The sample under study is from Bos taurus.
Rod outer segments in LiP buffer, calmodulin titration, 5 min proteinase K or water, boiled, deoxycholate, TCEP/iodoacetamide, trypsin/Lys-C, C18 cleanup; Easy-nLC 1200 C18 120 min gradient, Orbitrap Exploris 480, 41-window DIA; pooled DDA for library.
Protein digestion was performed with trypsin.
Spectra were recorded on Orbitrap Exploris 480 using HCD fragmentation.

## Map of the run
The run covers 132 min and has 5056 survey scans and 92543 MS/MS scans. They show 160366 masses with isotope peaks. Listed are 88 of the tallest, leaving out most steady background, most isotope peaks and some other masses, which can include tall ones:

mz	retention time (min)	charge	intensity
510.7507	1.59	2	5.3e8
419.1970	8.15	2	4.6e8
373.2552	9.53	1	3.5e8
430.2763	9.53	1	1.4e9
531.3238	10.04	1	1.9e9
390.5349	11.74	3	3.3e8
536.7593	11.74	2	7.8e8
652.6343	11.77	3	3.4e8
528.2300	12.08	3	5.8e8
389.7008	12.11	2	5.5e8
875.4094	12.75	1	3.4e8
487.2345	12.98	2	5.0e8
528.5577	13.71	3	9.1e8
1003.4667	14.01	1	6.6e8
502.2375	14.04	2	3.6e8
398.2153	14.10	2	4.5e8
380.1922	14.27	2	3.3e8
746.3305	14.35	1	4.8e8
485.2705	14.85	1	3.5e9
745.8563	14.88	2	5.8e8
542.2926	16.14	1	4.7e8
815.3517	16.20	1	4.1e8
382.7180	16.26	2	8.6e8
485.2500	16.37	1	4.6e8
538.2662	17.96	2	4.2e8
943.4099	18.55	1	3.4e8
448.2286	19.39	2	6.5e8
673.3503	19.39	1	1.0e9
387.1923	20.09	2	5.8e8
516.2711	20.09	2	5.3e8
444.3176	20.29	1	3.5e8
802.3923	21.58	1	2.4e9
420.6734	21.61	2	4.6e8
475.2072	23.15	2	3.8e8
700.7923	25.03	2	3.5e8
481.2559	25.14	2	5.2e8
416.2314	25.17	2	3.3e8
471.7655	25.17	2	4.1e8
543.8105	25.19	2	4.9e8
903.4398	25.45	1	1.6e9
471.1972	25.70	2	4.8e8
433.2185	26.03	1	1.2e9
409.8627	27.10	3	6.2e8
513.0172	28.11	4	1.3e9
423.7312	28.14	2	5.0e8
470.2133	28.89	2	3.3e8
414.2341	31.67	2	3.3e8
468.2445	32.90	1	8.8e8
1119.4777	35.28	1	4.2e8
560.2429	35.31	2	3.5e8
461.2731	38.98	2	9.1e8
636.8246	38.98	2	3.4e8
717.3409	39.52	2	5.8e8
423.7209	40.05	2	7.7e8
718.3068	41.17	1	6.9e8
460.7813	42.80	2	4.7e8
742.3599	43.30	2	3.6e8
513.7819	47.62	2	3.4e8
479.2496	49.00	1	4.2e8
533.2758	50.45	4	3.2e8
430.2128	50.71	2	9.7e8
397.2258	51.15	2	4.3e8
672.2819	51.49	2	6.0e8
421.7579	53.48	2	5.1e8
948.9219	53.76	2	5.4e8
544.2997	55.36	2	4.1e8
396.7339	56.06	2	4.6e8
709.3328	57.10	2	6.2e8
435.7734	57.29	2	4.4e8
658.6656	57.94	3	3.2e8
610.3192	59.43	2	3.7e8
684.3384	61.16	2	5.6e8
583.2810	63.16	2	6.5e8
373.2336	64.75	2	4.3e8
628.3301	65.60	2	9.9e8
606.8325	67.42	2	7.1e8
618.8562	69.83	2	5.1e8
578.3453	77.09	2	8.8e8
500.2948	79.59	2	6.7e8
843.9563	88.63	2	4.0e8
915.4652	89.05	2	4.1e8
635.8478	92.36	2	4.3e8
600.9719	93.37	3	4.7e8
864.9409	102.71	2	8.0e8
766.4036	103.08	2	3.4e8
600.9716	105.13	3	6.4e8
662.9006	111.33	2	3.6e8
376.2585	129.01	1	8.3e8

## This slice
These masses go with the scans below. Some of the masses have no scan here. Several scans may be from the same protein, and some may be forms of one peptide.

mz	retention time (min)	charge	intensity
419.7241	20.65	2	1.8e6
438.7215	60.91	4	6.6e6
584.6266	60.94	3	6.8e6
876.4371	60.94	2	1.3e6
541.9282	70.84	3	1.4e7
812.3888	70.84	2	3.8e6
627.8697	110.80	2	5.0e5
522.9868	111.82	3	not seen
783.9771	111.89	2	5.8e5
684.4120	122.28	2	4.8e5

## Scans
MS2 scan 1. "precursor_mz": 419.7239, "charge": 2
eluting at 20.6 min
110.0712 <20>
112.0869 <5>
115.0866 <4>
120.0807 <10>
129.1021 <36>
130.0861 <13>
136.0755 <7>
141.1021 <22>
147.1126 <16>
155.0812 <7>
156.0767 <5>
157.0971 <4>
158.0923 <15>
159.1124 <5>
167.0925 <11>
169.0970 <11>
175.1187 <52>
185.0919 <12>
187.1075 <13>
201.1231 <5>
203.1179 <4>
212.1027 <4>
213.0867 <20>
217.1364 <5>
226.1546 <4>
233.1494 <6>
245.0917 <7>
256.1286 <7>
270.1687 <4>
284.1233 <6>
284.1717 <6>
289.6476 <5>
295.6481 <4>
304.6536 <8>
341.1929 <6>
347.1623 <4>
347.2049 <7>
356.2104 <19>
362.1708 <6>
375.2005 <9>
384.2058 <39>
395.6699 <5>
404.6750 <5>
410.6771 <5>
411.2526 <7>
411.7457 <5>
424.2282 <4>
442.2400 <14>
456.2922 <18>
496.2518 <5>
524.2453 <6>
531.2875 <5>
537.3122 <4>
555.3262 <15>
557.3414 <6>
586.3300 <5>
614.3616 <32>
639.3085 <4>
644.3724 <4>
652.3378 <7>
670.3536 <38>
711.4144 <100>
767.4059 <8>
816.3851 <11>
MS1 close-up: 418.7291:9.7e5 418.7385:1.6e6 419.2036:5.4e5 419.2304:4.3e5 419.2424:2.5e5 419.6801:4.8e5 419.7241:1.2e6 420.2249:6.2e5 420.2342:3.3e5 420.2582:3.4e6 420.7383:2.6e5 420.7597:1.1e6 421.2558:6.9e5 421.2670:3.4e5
Candidates:
#1 APDITGHK (confident, 99%)
Peaks accounted for:
110.0712 <20> (H immonium)
112.0869 <5> (?)
115.0866 <4> (?)
120.0807 <10> (?)
129.1021 <36> (y1-H2O)
130.0861 <13> (y1-NH3)
136.0755 <7> (?)
141.1021 <22> (a2)
147.1126 <16> (y1)
155.0812 <7> (?)
156.0767 <5> (?)
157.0971 <4> (?)
158.0923 <15> (?)
159.1124 <5> (?)
167.0925 <11> (?)
169.0970 <11> (b2)
175.1187 <52> (?)
185.0919 <12> (?)
187.1075 <13> (?)
201.1231 <5> (?)
203.1179 <4> (?)
212.1027 <4> (?)
213.0867 <20> (?)
217.1364 <5> (?)
226.1546 <4> (?)
233.1494 <6> (?)
245.0917 <7> (?)
256.1286 <7> (a3)
270.1687 <4> (?)
284.1233 <6> (b3)
284.1717 <6> (y2)
289.6476 <5> (?)
295.6481 <4> (?)
304.6536 <8> (?)
341.1929 <6> (y3)
347.1623 <4> (?)
347.2049 <7> (?)
356.2104 <19> (?)
362.1708 <6> (?)
375.2005 <9> (y7-H2O++)
384.2058 <39> (y7++)
395.6699 <5> (?)
404.6750 <5> (?)
410.6771 <5> (?)
411.2526 <7> (?)
411.7457 <5> (?)
424.2282 <4> (y4-H2O)
442.2400 <14> (y4)
456.2922 <18> (?)
496.2518 <5> (?)
524.2453 <6> (?)
531.2875 <5> (?)
537.3122 <4> (y5-H2O)
555.3262 <15> (y5)
557.3414 <6> (?)
586.3300 <5> (?)
614.3616 <32> (?)
639.3085 <4> (?)
644.3724 <4> (?)
652.3378 <7> (y6-H2O)
670.3536 <38> (y6)
711.4144 <100> (?)
767.4059 <8> (y7)
816.3851 <11> (?)

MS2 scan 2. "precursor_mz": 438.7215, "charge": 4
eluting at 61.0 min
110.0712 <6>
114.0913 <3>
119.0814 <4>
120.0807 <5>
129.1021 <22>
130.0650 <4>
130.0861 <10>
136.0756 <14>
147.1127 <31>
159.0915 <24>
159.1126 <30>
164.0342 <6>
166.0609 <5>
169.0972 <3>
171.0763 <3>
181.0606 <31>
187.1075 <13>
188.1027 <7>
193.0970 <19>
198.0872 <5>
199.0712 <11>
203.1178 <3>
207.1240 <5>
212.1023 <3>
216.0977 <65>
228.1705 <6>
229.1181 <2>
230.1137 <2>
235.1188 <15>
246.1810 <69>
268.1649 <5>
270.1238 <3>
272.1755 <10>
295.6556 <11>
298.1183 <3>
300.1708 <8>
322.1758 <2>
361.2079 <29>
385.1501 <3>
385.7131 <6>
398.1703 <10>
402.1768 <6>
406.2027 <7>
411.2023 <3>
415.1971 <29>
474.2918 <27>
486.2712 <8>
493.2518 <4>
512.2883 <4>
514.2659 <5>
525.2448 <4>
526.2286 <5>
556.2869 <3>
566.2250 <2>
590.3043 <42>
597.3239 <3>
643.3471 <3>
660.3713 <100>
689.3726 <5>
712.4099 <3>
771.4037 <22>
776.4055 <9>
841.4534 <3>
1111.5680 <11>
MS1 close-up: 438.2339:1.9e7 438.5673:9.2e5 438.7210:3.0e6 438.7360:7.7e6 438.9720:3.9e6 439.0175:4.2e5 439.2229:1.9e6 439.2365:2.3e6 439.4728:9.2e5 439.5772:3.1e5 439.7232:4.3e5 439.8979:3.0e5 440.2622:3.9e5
Candidates:
#1 SVGYPHPEWTWHKK (possible, 60%)
#2 none of these (possible, 40%)
Peaks accounted for:
110.0712 <6> (H immonium)
114.0913 <3> (?)
119.0814 <4> (?)
120.0807 <5> (?)
129.1021 <22> (y1-H2O)
130.0650 <4> (?)
130.0861 <10> (y1-NH3)
136.0756 <14> (Y immonium)
147.1127 <31> (y1)
159.0915 <24> (W immonium)
159.1126 <30> (a2)
164.0342 <6> (?)
166.0609 <5> (?)
169.0972 <3> (b2-H2O)
171.0763 <3> (?)
181.0606 <31> (?)
187.1075 <13> (b2)
188.1027 <7> (?)
193.0970 <19> (?)
198.0872 <5> (?)
199.0712 <11> (?)
203.1178 <3> (?)
207.1240 <5> (?)
212.1023 <3> (?)
216.0977 <65> (?)
228.1705 <6> (?)
229.1181 <2> (?)
230.1137 <2> (?)
235.1188 <15> (?)
246.1810 <69> (?)
268.1649 <5> (?)
270.1238 <3> (?)
272.1755 <10> (?)
295.6556 <11> (?)
298.1183 <3> (?)
300.1708 <8> (?)
322.1758 <2> (?)
361.2079 <29> (?)
385.1501 <3> (?)
385.7131 <6> (?)
398.1703 <10> (?)
402.1768 <6> (?)
406.2027 <7> (?)
411.2023 <3> (?)
415.1971 <29> (?)
474.2918 <27> (?)
486.2712 <8> (?)
493.2518 <4> (?)
512.2883 <4> (?)
514.2659 <5> (?)
525.2448 <4> (?)
526.2286 <5> (?)
556.2869 <3> (y8++)
566.2250 <2> (?)
590.3043 <42> (?)
597.3239 <3> (?)
643.3471 <3> (?)
660.3713 <100> (?)
689.3726 <5> (?)
712.4099 <3> (?)
771.4037 <22> (?)
776.4055 <9> (?)
841.4534 <3> (?)
1111.5680 <11> (y8)

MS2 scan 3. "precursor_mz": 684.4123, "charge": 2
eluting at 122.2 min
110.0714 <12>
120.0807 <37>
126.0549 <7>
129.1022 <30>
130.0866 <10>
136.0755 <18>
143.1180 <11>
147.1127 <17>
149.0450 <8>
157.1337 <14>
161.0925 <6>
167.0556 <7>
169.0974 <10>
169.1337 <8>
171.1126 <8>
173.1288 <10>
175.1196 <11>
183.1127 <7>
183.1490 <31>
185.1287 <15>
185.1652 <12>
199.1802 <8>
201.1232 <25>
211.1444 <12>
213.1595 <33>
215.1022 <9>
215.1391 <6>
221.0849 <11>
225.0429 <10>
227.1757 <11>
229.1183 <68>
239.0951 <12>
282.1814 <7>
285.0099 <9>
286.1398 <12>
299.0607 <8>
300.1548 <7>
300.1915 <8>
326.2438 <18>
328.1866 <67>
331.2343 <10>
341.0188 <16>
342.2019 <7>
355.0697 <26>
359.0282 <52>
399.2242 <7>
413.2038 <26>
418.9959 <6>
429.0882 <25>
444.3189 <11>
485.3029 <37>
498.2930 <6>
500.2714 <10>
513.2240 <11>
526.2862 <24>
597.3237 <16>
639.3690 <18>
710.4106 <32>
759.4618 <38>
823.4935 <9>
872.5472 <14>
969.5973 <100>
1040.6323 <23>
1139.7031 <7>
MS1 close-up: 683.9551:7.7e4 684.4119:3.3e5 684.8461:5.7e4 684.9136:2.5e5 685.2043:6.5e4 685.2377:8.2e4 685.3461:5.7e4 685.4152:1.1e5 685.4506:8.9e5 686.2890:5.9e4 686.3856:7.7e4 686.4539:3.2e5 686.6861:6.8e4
Candidates:
#1 LDVAPISDIIAIK (confident, 99%)
Peaks accounted for:
110.0714 <12> (?)
120.0807 <37> (?)
126.0549 <7> (?)
129.1022 <30> (y1-H2O)
130.0866 <10> (y1-NH3)
136.0755 <18> (?)
143.1180 <11> (?)
147.1127 <17> (y1)
149.0450 <8> (?)
157.1337 <14> (?)
161.0925 <6> (?)
167.0556 <7> (?)
169.0974 <10> (?)
169.1337 <8> (?)
171.1126 <8> (?)
173.1288 <10> (?)
175.1196 <11> (?)
183.1127 <7> (?)
183.1490 <31> (?)
185.1287 <15> (?)
185.1652 <12> (?)
199.1802 <8> (?)
201.1232 <25> (a2)
211.1444 <12> (?)
213.1595 <33> (?)
215.1022 <9> (?)
215.1391 <6> (?)
221.0849 <11> (?)
225.0429 <10> (?)
227.1757 <11> (?)
229.1183 <68> (b2)
239.0951 <12> (?)
282.1814 <7> (internal-API)
285.0099 <9> (?)
286.1398 <12> (internal-DVA)
299.0607 <8> (?)
300.1548 <7> (?)
300.1915 <8> (a3)
326.2438 <18> (?)
328.1866 <67> (b3)
331.2343 <10> (y3)
341.0188 <16> (?)
342.2019 <7> (internal-DII)
355.0697 <26> (?)
359.0282 <52> (?)
399.2242 <7> (b4)
413.2038 <26> (internal-PISD)
418.9959 <6> (?)
429.0882 <25> (?)
444.3189 <11> (y4)
485.3029 <37> (y9++)
498.2930 <6> (?)
500.2714 <10> (?)
513.2240 <11> (?)
526.2862 <24> (internal-PISDI)
597.3237 <16> (?)
639.3690 <18> (internal-PISDII)
710.4106 <32> (?)
759.4618 <38> (y7)
823.4935 <9> (?)
872.5472 <14> (y8)
969.5973 <100> (y9)
1040.6323 <23> (y10)
1139.7031 <7> (y11)

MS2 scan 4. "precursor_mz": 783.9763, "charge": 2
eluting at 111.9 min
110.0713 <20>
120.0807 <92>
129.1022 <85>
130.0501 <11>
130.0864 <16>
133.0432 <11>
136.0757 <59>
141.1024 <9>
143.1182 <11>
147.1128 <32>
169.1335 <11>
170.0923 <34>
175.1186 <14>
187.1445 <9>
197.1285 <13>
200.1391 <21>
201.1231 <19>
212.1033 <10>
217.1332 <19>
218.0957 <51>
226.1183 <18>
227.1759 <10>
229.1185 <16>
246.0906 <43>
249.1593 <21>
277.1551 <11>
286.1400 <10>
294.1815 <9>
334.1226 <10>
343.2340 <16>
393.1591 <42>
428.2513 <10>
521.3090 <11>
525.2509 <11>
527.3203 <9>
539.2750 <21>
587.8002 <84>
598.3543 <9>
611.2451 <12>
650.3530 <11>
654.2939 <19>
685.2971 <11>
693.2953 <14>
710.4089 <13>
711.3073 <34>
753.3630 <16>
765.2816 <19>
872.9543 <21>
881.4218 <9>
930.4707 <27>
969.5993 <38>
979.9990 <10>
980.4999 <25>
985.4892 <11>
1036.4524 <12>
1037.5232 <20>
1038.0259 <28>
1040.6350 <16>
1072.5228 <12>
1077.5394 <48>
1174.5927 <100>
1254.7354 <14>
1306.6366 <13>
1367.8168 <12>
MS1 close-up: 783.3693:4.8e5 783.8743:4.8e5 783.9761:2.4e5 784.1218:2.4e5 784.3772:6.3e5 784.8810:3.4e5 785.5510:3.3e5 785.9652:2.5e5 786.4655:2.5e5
Against scan 3, this peptide measures about 199.13 Da heavier. The peaks in common include that scan's y1, y9 and y10. Moved by the same mass: that scan's b2 to 428.2513 (b4 here), b3 to 527.3203 (b5 here), b4 to 598.3543 (b6 here).
Candidates:
#1 AKLDVAPISDIIAIK (probable, 85%)
#2 none of these (unlikely, 15%)
Peaks accounted for:
110.0713 <20> (?)
120.0807 <92> (?)
129.1022 <85> (y1-H2O)
130.0501 <11> (?)
130.0864 <16> (y1-NH3)
133.0432 <11> (?)
136.0757 <59> (?)
141.1024 <9> (?)
143.1182 <11> (?)
147.1128 <32> (y1)
169.1335 <11> (?)
170.0923 <34> (?)
175.1186 <14> (?)
187.1445 <9> (?)
197.1285 <13> (?)
200.1391 <21> (b2)
201.1231 <19> (?)
212.1033 <10> (?)
217.1332 <19> (?)
218.0957 <51> (?)
226.1183 <18> (?)
227.1759 <10> (?)
229.1185 <16> (?)
246.0906 <43> (?)
249.1593 <21> (?)
277.1551 <11> (?)
286.1400 <10> (?)
294.1815 <9> (?)
334.1226 <10> (?)
343.2340 <16> (?)
393.1591 <42> (?)
428.2513 <10> (b4)
521.3090 <11> (?)
525.2509 <11> (?)
527.3203 <9> (b5)
539.2750 <21> (?)
587.8002 <84> (?)
598.3543 <9> (b6)
611.2451 <12> (?)
650.3530 <11> (?)
654.2939 <19> (?)
685.2971 <11> (?)
693.2953 <14> (?)
710.4089 <13> (?)
711.3073 <34> (?)
753.3630 <16> (?)
765.2816 <19> (?)
872.9543 <21> (?)
881.4218 <9> (?)
930.4707 <27> (?)
969.5993 <38> (y9)
979.9990 <10> (?)
980.4999 <25> (?)
985.4892 <11> (?)
1036.4524 <12> (?)
1037.5232 <20> (?)
1038.0259 <28> (?)
1040.6350 <16> (y10)
1072.5228 <12> (?)
1077.5394 <48> (?)
1174.5927 <100> (?)
1254.7354 <14> (y12)
1306.6366 <13> (?)
1367.8168 <12> (y13)

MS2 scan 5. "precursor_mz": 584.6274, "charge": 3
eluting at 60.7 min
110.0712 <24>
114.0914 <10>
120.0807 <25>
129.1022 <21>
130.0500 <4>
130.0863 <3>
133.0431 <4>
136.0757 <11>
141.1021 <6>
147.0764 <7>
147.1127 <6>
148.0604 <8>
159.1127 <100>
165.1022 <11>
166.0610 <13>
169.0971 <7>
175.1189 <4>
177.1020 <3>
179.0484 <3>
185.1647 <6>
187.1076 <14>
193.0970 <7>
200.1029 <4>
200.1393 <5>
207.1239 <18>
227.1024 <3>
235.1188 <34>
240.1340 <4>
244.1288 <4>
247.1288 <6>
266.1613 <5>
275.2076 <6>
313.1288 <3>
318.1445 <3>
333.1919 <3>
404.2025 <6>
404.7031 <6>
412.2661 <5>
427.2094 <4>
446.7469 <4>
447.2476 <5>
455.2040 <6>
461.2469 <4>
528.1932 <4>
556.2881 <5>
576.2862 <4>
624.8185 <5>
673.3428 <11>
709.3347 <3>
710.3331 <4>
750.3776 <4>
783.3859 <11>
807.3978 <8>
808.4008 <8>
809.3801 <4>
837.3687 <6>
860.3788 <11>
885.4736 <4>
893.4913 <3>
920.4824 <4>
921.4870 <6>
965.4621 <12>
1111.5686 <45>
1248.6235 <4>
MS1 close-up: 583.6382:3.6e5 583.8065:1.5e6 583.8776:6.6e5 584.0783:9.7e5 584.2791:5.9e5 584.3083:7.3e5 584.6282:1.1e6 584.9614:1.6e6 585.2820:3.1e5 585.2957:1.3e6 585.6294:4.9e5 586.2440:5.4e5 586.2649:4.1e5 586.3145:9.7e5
Candidates:
#1 SVGYPHPEWTWHKK (confident, 99%)
Peaks accounted for:
110.0712 <24> (H immonium)
114.0914 <10> (?)
120.0807 <25> (?)
129.1022 <21> (y1-H2O)
130.0500 <4> (?)
130.0863 <3> (y1-NH3)
133.0431 <4> (?)
136.0757 <11> (Y immonium)
141.1021 <6> (?)
147.0764 <7> (?)
147.1127 <6> (y1)
148.0604 <8> (?)
159.1127 <100> (a2)
165.1022 <11> (?)
166.0610 <13> (?)
169.0971 <7> (b2-H2O)
175.1189 <4> (?)
177.1020 <3> (?)
179.0484 <3> (?)
185.1647 <6> (?)
187.1076 <14> (b2)
193.0970 <7> (?)
200.1029 <4> (?)
200.1393 <5> (?)
207.1239 <18> (internal-PH-CO)
227.1024 <3> (internal-PE)
235.1188 <34> (internal-PH)
240.1340 <4> (?)
244.1288 <4> (b3)
247.1288 <6> (?)
266.1613 <5> (internal-HK)
275.2076 <6> (y2)
313.1288 <3> (?)
318.1445 <3> (internal-GYP)
333.1919 <3> (?)
404.2025 <6> (?)
404.7031 <6> (?)
412.2661 <5> (y3)
427.2094 <4> (?)
446.7469 <4> (?)
447.2476 <5> (?)
455.2040 <6> (internal-GYPH)
461.2469 <4> (?)
528.1932 <4> (?)
556.2881 <5> (y8++)
576.2862 <4> (?)
624.8185 <5> (y9++)
673.3428 <11> (y10++)
709.3347 <3> (?)
710.3331 <4> (?)
750.3776 <4> (?)
783.3859 <11> (y12++)
807.3978 <8> (?)
808.4008 <8> (?)
809.3801 <4> (?)
837.3687 <6> (internal-PEWTWH)
860.3788 <11> (?)
885.4736 <4> (y6)
893.4913 <3> (?)
920.4824 <4> (?)
921.4870 <6> (?)
965.4621 <12> (?)
1111.5686 <45> (y8)
1248.6235 <4> (y9)

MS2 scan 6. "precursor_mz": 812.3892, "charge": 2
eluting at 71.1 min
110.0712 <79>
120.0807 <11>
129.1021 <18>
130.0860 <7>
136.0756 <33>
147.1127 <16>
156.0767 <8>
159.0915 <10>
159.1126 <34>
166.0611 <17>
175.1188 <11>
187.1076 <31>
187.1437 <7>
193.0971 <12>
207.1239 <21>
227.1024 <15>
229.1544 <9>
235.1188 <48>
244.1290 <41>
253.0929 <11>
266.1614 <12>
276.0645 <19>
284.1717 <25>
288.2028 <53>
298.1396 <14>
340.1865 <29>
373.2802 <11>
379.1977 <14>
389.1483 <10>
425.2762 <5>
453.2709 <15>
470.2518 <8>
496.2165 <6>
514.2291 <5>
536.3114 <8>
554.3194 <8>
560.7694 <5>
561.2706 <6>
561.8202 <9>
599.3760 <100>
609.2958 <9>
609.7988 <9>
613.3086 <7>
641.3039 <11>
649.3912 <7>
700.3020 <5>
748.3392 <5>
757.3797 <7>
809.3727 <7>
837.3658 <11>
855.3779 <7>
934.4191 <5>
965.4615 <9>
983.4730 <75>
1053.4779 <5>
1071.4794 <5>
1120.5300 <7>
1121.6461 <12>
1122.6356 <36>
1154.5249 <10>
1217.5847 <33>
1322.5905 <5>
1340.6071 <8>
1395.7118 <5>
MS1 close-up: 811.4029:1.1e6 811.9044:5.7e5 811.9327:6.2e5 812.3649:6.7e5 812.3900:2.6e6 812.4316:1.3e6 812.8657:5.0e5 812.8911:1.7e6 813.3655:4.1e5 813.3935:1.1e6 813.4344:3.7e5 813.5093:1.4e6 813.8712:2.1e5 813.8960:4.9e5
Against scan 5, the neutral mass is about 128.10 Da lighter. Recurring here: that scan's b2, b3 and y1. Shifted by that mass, divided by the ion's charge: that scan's y3 to 284.1717 (y2 here), y6 to 757.3797 (y5 here), y8 to 983.4730 (y7 here), y9 to 1120.5300 (y8 here), y9++ to 560.7694 (y8++ here).
Candidates:
#1 SVGYPHPEWTWHK (confident, 99%)
Peaks accounted for:
110.0712 <79> (H immonium)
120.0807 <11> (?)
129.1021 <18> (y1-H2O)
130.0860 <7> (y1-NH3)
136.0756 <33> (Y immonium)
147.1127 <16> (y1)
156.0767 <8> (?)
159.0915 <10> (W immonium)
159.1126 <34> (a2)
166.0611 <17> (?)
175.1188 <11> (?)
187.1076 <31> (b2)
187.1437 <7> (?)
193.0971 <12> (?)
207.1239 <21> (internal-PH-CO)
227.1024 <15> (internal-PE)
229.1544 <9> (?)
235.1188 <48> (internal-PH)
244.1290 <41> (b3)
253.0929 <11> (?)
266.1614 <12> (y2-H2O)
276.0645 <19> (?)
284.1717 <25> (y2)
288.2028 <53> (?)
298.1396 <14> (?)
340.1865 <29> (?)
373.2802 <11> (?)
379.1977 <14> (?)
389.1483 <10> (?)
425.2762 <5> (?)
453.2709 <15> (?)
470.2518 <8> (y3)
496.2165 <6> (?)
514.2291 <5> (internal-PEWT)
536.3114 <8> (?)
554.3194 <8> (?)
560.7694 <5> (y8++)
561.2706 <6> (y8++ 13C)
561.8202 <9> (?)
599.3760 <100> (?)
609.2958 <9> (y9++)
609.7988 <9> (y9++ 13C)
613.3086 <7> (a6)
641.3039 <11> (b6)
649.3912 <7> (?)
700.3020 <5> (?)
748.3392 <5> (internal-PHPEWT)
757.3797 <7> (y5)
809.3727 <7> (?)
837.3658 <11> (internal-PEWTWH)
855.3779 <7> (?)
934.4191 <5> (?)
965.4615 <9> (y7-H2O)
983.4730 <75> (y7)
1053.4779 <5> (b9)
1071.4794 <5> (?)
1120.5300 <7> (y8)
1121.6461 <12> (?)
1122.6356 <36> (?)
1154.5249 <10> (b10)
1217.5847 <33> (y9)
1322.5905 <5> (b11-H2O)
1340.6071 <8> (b11)
1395.7118 <5> (?)

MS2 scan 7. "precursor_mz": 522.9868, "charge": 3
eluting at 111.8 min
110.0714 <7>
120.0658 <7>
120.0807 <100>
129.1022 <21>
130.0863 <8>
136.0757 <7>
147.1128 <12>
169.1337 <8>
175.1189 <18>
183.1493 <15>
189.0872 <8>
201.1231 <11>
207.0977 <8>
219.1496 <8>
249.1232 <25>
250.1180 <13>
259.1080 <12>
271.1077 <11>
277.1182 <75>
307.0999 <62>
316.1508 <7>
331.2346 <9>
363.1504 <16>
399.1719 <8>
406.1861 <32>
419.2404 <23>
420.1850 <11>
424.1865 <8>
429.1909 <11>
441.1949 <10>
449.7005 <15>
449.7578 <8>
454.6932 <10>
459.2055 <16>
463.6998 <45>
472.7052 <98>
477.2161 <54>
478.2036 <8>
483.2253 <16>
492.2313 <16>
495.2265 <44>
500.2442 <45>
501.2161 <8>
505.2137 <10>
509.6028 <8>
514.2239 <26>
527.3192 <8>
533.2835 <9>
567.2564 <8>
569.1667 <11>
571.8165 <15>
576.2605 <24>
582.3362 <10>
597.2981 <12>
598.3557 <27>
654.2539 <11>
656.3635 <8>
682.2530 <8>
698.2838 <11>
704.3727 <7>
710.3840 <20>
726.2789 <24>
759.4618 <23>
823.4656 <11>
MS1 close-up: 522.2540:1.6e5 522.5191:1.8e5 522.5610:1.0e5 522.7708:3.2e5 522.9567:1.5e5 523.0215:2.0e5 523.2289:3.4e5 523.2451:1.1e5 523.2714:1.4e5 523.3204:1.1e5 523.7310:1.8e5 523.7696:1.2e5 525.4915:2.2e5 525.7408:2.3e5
Same neutral mass as scan 4, at another charge and at about the same time. Shared peaks include scan 4's b5, b6 and y1.
Candidates:
#1 AKLDVAPISDIIAIK (likely, 75%)
#2 none of these (unlikely, 25%)
Peaks accounted for:
110.0714 <7> (?)
120.0658 <7> (?)
120.0807 <100> (?)
129.1022 <21> (y1-H2O)
130.0863 <8> (y1-NH3)
136.0757 <7> (?)
147.1128 <12> (y1)
169.1337 <8> (?)
175.1189 <18> (?)
183.1493 <15> (?)
189.0872 <8> (?)
201.1231 <11> (?)
207.0977 <8> (?)
219.1496 <8> (?)
249.1232 <25> (?)
250.1180 <13> (?)
259.1080 <12> (?)
271.1077 <11> (?)
277.1182 <75> (?)
307.0999 <62> (?)
316.1508 <7> (?)
331.2346 <9> (y3)
363.1504 <16> (?)
399.1719 <8> (?)
406.1861 <32> (?)
419.2404 <23> (?)
420.1850 <11> (?)
424.1865 <8> (?)
429.1909 <11> (?)
441.1949 <10> (?)
449.7005 <15> (?)
449.7578 <8> (?)
454.6932 <10> (?)
459.2055 <16> (?)
463.6998 <45> (?)
472.7052 <98> (?)
477.2161 <54> (?)
478.2036 <8> (?)
483.2253 <16> (?)
492.2313 <16> (?)
495.2265 <44> (?)
500.2442 <45> (?)
501.2161 <8> (?)
505.2137 <10> (?)
509.6028 <8> (?)
514.2239 <26> (?)
527.3192 <8> (b5)
533.2835 <9> (?)
567.2564 <8> (?)
569.1667 <11> (?)
571.8165 <15> (?)
576.2605 <24> (?)
582.3362 <10> (?)
597.2981 <12> (?)
598.3557 <27> (b6)
654.2539 <11> (?)
656.3635 <8> (?)
682.2530 <8> (?)
698.2838 <11> (?)
704.3727 <7> (?)
710.3840 <20> (?)
726.2789 <24> (?)
759.4618 <23> (y7)
823.4656 <11> (?)

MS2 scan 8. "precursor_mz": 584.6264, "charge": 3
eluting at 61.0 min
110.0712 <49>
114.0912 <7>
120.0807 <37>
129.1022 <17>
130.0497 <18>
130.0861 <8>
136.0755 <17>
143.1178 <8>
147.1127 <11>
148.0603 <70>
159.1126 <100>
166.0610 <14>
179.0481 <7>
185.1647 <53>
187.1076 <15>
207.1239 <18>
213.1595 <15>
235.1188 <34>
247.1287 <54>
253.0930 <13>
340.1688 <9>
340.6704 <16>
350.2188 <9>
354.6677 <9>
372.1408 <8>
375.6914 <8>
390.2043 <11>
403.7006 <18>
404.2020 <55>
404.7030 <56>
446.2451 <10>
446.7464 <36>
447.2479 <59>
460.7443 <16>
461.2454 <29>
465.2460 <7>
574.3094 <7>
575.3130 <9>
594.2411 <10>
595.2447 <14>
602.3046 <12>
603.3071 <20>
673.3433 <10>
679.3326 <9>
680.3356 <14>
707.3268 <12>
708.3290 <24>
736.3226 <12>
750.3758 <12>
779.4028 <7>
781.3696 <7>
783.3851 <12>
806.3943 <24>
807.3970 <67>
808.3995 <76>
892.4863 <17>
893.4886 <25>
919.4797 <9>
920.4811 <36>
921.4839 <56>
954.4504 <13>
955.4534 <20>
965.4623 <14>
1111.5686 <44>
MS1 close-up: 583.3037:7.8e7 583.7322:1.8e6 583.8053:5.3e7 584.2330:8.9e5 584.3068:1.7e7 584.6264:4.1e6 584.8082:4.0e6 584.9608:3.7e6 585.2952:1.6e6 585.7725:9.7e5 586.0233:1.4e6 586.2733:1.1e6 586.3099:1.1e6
Same precursor as scan 5 and at about the same time. Recurring here: that scan's b2, y1, y8, y10++ and y12++.
Candidates:
#1 SVGYPHPEWTWHKK (probable, 90%)
Peaks accounted for:
110.0712 <49> (H immonium)
114.0912 <7> (?)
120.0807 <37> (?)
129.1022 <17> (y1-H2O)
130.0497 <18> (?)
130.0861 <8> (y1-NH3)
136.0755 <17> (Y immonium)
143.1178 <8> (?)
147.1127 <11> (y1)
148.0603 <70> (?)
159.1126 <100> (a2)
166.0610 <14> (?)
179.0481 <7> (?)
185.1647 <53> (?)
187.1076 <15> (b2)
207.1239 <18> (?)
213.1595 <15> (?)
235.1188 <34> (?)
247.1287 <54> (?)
253.0930 <13> (?)
340.1688 <9> (?)
340.6704 <16> (?)
350.2188 <9> (?)
354.6677 <9> (?)
372.1408 <8> (?)
375.6914 <8> (?)
390.2043 <11> (?)
403.7006 <18> (?)
404.2020 <55> (?)
404.7030 <56> (?)
446.2451 <10> (?)
446.7464 <36> (?)
447.2479 <59> (?)
460.7443 <16> (?)
461.2454 <29> (?)
465.2460 <7> (?)
574.3094 <7> (?)
575.3130 <9> (?)
594.2411 <10> (?)
595.2447 <14> (?)
602.3046 <12> (?)
603.3071 <20> (?)
673.3433 <10> (y10++)
679.3326 <9> (?)
680.3356 <14> (?)
707.3268 <12> (?)
708.3290 <24> (?)
736.3226 <12> (?)
750.3758 <12> (?)
779.4028 <7> (?)
781.3696 <7> (?)
783.3851 <12> (y12++)
806.3943 <24> (?)
807.3970 <67> (?)
808.3995 <76> (?)
892.4863 <17> (?)
893.4886 <25> (?)
919.4797 <9> (?)
920.4811 <36> (?)
921.4839 <56> (?)
954.4504 <13> (?)
955.4534 <20> (?)
965.4623 <14> (?)
1111.5686 <44> (y8)

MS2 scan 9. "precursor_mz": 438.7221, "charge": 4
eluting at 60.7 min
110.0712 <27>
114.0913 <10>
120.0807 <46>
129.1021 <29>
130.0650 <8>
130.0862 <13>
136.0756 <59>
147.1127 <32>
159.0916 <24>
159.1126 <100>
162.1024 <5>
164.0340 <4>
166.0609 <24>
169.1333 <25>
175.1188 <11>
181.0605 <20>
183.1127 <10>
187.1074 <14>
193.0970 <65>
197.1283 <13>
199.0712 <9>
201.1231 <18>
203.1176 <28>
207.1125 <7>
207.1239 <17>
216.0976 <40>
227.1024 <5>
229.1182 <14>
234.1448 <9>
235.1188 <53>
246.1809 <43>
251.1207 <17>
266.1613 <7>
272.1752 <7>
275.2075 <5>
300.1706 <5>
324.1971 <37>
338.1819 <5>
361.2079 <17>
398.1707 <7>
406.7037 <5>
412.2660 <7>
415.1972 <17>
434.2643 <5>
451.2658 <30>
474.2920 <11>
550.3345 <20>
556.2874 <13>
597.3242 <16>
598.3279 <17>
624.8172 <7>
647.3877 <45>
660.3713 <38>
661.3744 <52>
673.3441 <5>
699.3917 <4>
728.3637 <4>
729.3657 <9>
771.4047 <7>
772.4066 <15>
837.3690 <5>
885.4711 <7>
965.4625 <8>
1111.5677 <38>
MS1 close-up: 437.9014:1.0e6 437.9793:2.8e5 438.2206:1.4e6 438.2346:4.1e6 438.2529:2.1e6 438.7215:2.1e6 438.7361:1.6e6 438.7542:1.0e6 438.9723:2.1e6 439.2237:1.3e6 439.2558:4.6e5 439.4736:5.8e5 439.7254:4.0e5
The same neutral mass as scan 5, in a different charge state and at about the same time. Shared peaks include scan 5's y1, y2, y3, y6, y8, y8++, y9++ and y10++.
Candidates:
#1 SVGYPHPEWTWHKK (confident, 99%)
Peaks accounted for:
110.0712 <27> (H immonium)
114.0913 <10> (?)
120.0807 <46> (?)
129.1021 <29> (y1-H2O)
130.0650 <8> (?)
130.0862 <13> (y1-NH3)
136.0756 <59> (Y immonium)
147.1127 <32> (y1)
159.0916 <24> (W immonium)
159.1126 <100> (a2)
162.1024 <5> (?)
164.0340 <4> (?)
166.0609 <24> (?)
169.1333 <25> (?)
175.1188 <11> (?)
181.0605 <20> (?)
183.1127 <10> (?)
187.1074 <14> (b2)
193.0970 <65> (?)
197.1283 <13> (?)
199.0712 <9> (?)
201.1231 <18> (?)
203.1176 <28> (?)
207.1125 <7> (?)
207.1239 <17> (?)
216.0976 <40> (?)
227.1024 <5> (?)
229.1182 <14> (?)
234.1448 <9> (?)
235.1188 <53> (?)
246.1809 <43> (?)
251.1207 <17> (?)
266.1613 <7> (?)
272.1752 <7> (?)
275.2075 <5> (y2)
300.1706 <5> (?)
324.1971 <37> (?)
338.1819 <5> (?)
361.2079 <17> (?)
398.1707 <7> (?)
406.7037 <5> (?)
412.2660 <7> (y3)
415.1972 <17> (?)
434.2643 <5> (?)
451.2658 <30> (?)
474.2920 <11> (?)
550.3345 <20> (?)
556.2874 <13> (y8++)
597.3242 <16> (?)
598.3279 <17> (?)
624.8172 <7> (y9++)
647.3877 <45> (?)
660.3713 <38> (?)
661.3744 <52> (?)
673.3441 <5> (y10++)
699.3917 <4> (y5)
728.3637 <4> (?)
729.3657 <9> (?)
771.4047 <7> (?)
772.4066 <15> (?)
837.3690 <5> (internal-PEWTWH)
885.4711 <7> (y6)
965.4625 <8> (?)
1111.5677 <38> (y8)

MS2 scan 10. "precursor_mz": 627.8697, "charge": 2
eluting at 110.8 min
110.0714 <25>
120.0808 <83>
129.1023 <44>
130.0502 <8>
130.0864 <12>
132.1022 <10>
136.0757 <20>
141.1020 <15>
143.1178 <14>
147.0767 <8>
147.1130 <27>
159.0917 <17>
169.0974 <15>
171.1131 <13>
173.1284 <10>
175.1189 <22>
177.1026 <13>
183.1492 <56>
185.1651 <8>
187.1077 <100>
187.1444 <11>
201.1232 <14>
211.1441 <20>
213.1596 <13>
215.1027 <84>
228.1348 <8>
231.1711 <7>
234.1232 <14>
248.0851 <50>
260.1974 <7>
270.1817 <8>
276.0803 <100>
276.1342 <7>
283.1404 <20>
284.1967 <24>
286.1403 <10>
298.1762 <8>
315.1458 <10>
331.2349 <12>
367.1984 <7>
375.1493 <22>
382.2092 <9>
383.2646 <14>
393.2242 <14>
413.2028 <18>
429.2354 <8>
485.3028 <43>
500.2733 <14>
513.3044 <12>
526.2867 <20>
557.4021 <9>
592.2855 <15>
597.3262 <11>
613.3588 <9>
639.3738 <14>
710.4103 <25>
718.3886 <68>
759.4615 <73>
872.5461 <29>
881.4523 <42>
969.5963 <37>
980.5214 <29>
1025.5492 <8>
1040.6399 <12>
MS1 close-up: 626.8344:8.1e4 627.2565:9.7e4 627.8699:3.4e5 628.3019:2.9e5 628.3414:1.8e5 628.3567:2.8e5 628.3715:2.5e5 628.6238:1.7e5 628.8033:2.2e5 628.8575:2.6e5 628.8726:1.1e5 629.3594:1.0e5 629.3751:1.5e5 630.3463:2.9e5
Against scan 3, this peptide measures about 113.09 Da lighter. The peaks in common include scan 3's y1, y3, y7, y8, y9, y9++ and y10. Shifted by that mass: scan 3's b3 to 215.1027 (b2 here), b4 to 286.1403 (b3 here).
Candidates:
#1 DVAPISDIIAIK (confident, 99%)
Peaks accounted for:
110.0714 <25> (?)
120.0808 <83> (?)
129.1023 <44> (y1-H2O)
130.0502 <8> (?)
130.0864 <12> (y1-NH3)
132.1022 <10> (?)
136.0757 <20> (?)
141.1020 <15> (?)
143.1178 <14> (?)
147.0767 <8> (?)
147.1130 <27> (y1)
159.0917 <17> (?)
169.0974 <15> (?)
171.1131 <13> (?)
173.1284 <10> (?)
175.1189 <22> (?)
177.1026 <13> (?)
183.1492 <56> (?)
185.1651 <8> (?)
187.1077 <100> (a2)
187.1444 <11> (?)
201.1232 <14> (?)
211.1441 <20> (?)
213.1596 <13> (?)
215.1027 <84> (b2)
228.1348 <8> (?)
231.1711 <7> (?)
234.1232 <14> (?)
248.0851 <50> (?)
260.1974 <7> (y2)
270.1817 <8> (?)
276.0803 <100> (?)
276.1342 <7> (?)
283.1404 <20> (?)
284.1967 <24> (?)
286.1403 <10> (b3)
298.1762 <8> (internal-PIS)
315.1458 <10> (?)
331.2349 <12> (y3)
367.1984 <7> (?)
375.1493 <22> (?)
382.2092 <9> (?)
383.2646 <14> (?)
393.2242 <14> (?)
413.2028 <18> (internal-PISD)
429.2354 <8> (internal-ISDI)
485.3028 <43> (y9++)
500.2733 <14> (?)
513.3044 <12> (?)
526.2867 <20> (internal-PISDI)
557.4021 <9> (y5)
592.2855 <15> (?)
597.3262 <11> (?)
613.3588 <9> (?)
639.3738 <14> (internal-PISDII)
710.4103 <25> (?)
718.3886 <68> (?)
759.4615 <73> (y7)
872.5461 <29> (y8)
881.4523 <42> (?)
969.5963 <37> (y9)
980.5214 <29> (?)
1025.5492 <8> (?)
1040.6399 <12> (y10)

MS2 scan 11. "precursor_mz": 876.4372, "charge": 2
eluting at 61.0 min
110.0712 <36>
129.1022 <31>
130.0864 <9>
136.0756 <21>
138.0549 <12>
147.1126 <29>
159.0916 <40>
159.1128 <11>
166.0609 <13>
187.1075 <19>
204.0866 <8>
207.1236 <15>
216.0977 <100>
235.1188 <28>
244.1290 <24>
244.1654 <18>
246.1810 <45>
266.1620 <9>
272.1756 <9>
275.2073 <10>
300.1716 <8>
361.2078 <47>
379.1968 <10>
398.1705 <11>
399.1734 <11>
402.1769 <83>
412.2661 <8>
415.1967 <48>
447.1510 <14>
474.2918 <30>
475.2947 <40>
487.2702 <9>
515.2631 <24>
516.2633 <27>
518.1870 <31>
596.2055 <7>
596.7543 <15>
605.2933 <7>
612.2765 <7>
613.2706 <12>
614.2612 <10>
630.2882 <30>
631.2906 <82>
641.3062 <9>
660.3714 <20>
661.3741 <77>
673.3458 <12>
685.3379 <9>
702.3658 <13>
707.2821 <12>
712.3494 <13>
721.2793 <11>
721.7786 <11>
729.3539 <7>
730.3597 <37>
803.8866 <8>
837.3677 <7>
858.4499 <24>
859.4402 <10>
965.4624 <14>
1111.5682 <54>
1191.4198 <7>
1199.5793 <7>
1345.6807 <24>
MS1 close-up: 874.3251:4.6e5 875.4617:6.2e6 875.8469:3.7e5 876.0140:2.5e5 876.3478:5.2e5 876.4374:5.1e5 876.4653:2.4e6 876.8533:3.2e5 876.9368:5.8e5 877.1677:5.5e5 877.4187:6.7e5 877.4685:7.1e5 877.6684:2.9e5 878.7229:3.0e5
The same neutral mass as scan 5, at another charge and at about the same time. The peaks in common include scan 5's b2, b3, y1, y2, y3, y8 and y10++.
Candidates:
#1 SVGYPHPEWTWHKK (confident, 99%)
Peaks accounted for:
110.0712 <36> (H immonium)
129.1022 <31> (y1-H2O)
130.0864 <9> (y1-NH3)
136.0756 <21> (Y immonium)
138.0549 <12> (?)
147.1126 <29> (y1)
159.0916 <40> (W immonium)
159.1128 <11> (a2)
166.0609 <13> (?)
187.1075 <19> (b2)
204.0866 <8> (?)
207.1236 <15> (?)
216.0977 <100> (?)
235.1188 <28> (?)
244.1290 <24> (b3)
244.1654 <18> (?)
246.1810 <45> (?)
266.1620 <9> (?)
272.1756 <9> (?)
275.2073 <10> (y2)
300.1716 <8> (?)
361.2078 <47> (?)
379.1968 <10> (?)
398.1705 <11> (?)
399.1734 <11> (?)
402.1769 <83> (?)
412.2661 <8> (y3)
415.1967 <48> (?)
447.1510 <14> (?)
474.2918 <30> (?)
475.2947 <40> (?)
487.2702 <9> (?)
515.2631 <24> (?)
516.2633 <27> (?)
518.1870 <31> (?)
596.2055 <7> (?)
596.7543 <15> (?)
605.2933 <7> (?)
612.2765 <7> (?)
613.2706 <12> (?)
614.2612 <10> (?)
630.2882 <30> (?)
631.2906 <82> (?)
641.3062 <9> (b6)
660.3714 <20> (?)
661.3741 <77> (?)
673.3458 <12> (y10++)
685.3379 <9> (?)
702.3658 <13> (?)
707.2821 <12> (?)
712.3494 <13> (?)
721.2793 <11> (?)
721.7786 <11> (?)
729.3539 <7> (?)
730.3597 <37> (?)
803.8866 <8> (?)
837.3677 <7> (internal-PEWTWH)
858.4499 <24> (?)
859.4402 <10> (?)
965.4624 <14> (?)
1111.5682 <54> (y8)
1191.4198 <7> (?)
1199.5793 <7> (?)
1345.6807 <24> (y10)

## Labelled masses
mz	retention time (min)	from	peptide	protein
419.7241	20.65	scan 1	APDITGHK	NPTN
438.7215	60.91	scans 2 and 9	SVGYPHPEWTWHKK	NPTN
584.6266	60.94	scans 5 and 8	SVGYPHPEWTWHKK	NPTN
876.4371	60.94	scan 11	SVGYPHPEWTWHKK	NPTN
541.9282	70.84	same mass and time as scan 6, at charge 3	SVGYPHPEWTWHK	NPTN
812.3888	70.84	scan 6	SVGYPHPEWTWHK	NPTN
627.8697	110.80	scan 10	DVAPISDIIAIK	ETFA
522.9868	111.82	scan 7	AKLDVAPISDIIAIK (uncertain)	ETFA, if the peptide is right
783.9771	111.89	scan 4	AKLDVAPISDIIAIK	ETFA
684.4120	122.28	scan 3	LDVAPISDIIAIK	ETFA

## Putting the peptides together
- Scans 1, 5, 6, 8, 9 and 11: 3 peptides of Neuroplastin (NPTN, A0A3Q1LL79). These scans cover residues 237-244 and 261-274 of its 398 residues. Scan 2 may belong here too.
- Scans 3, 4 and 10: 3 peptides of Electron transfer flavoprotein subunit alpha, mitochondrial (ETFA, Q2KJE4). These scans cover residues 125-139 of its 333 residues. Scan 7 may belong here too.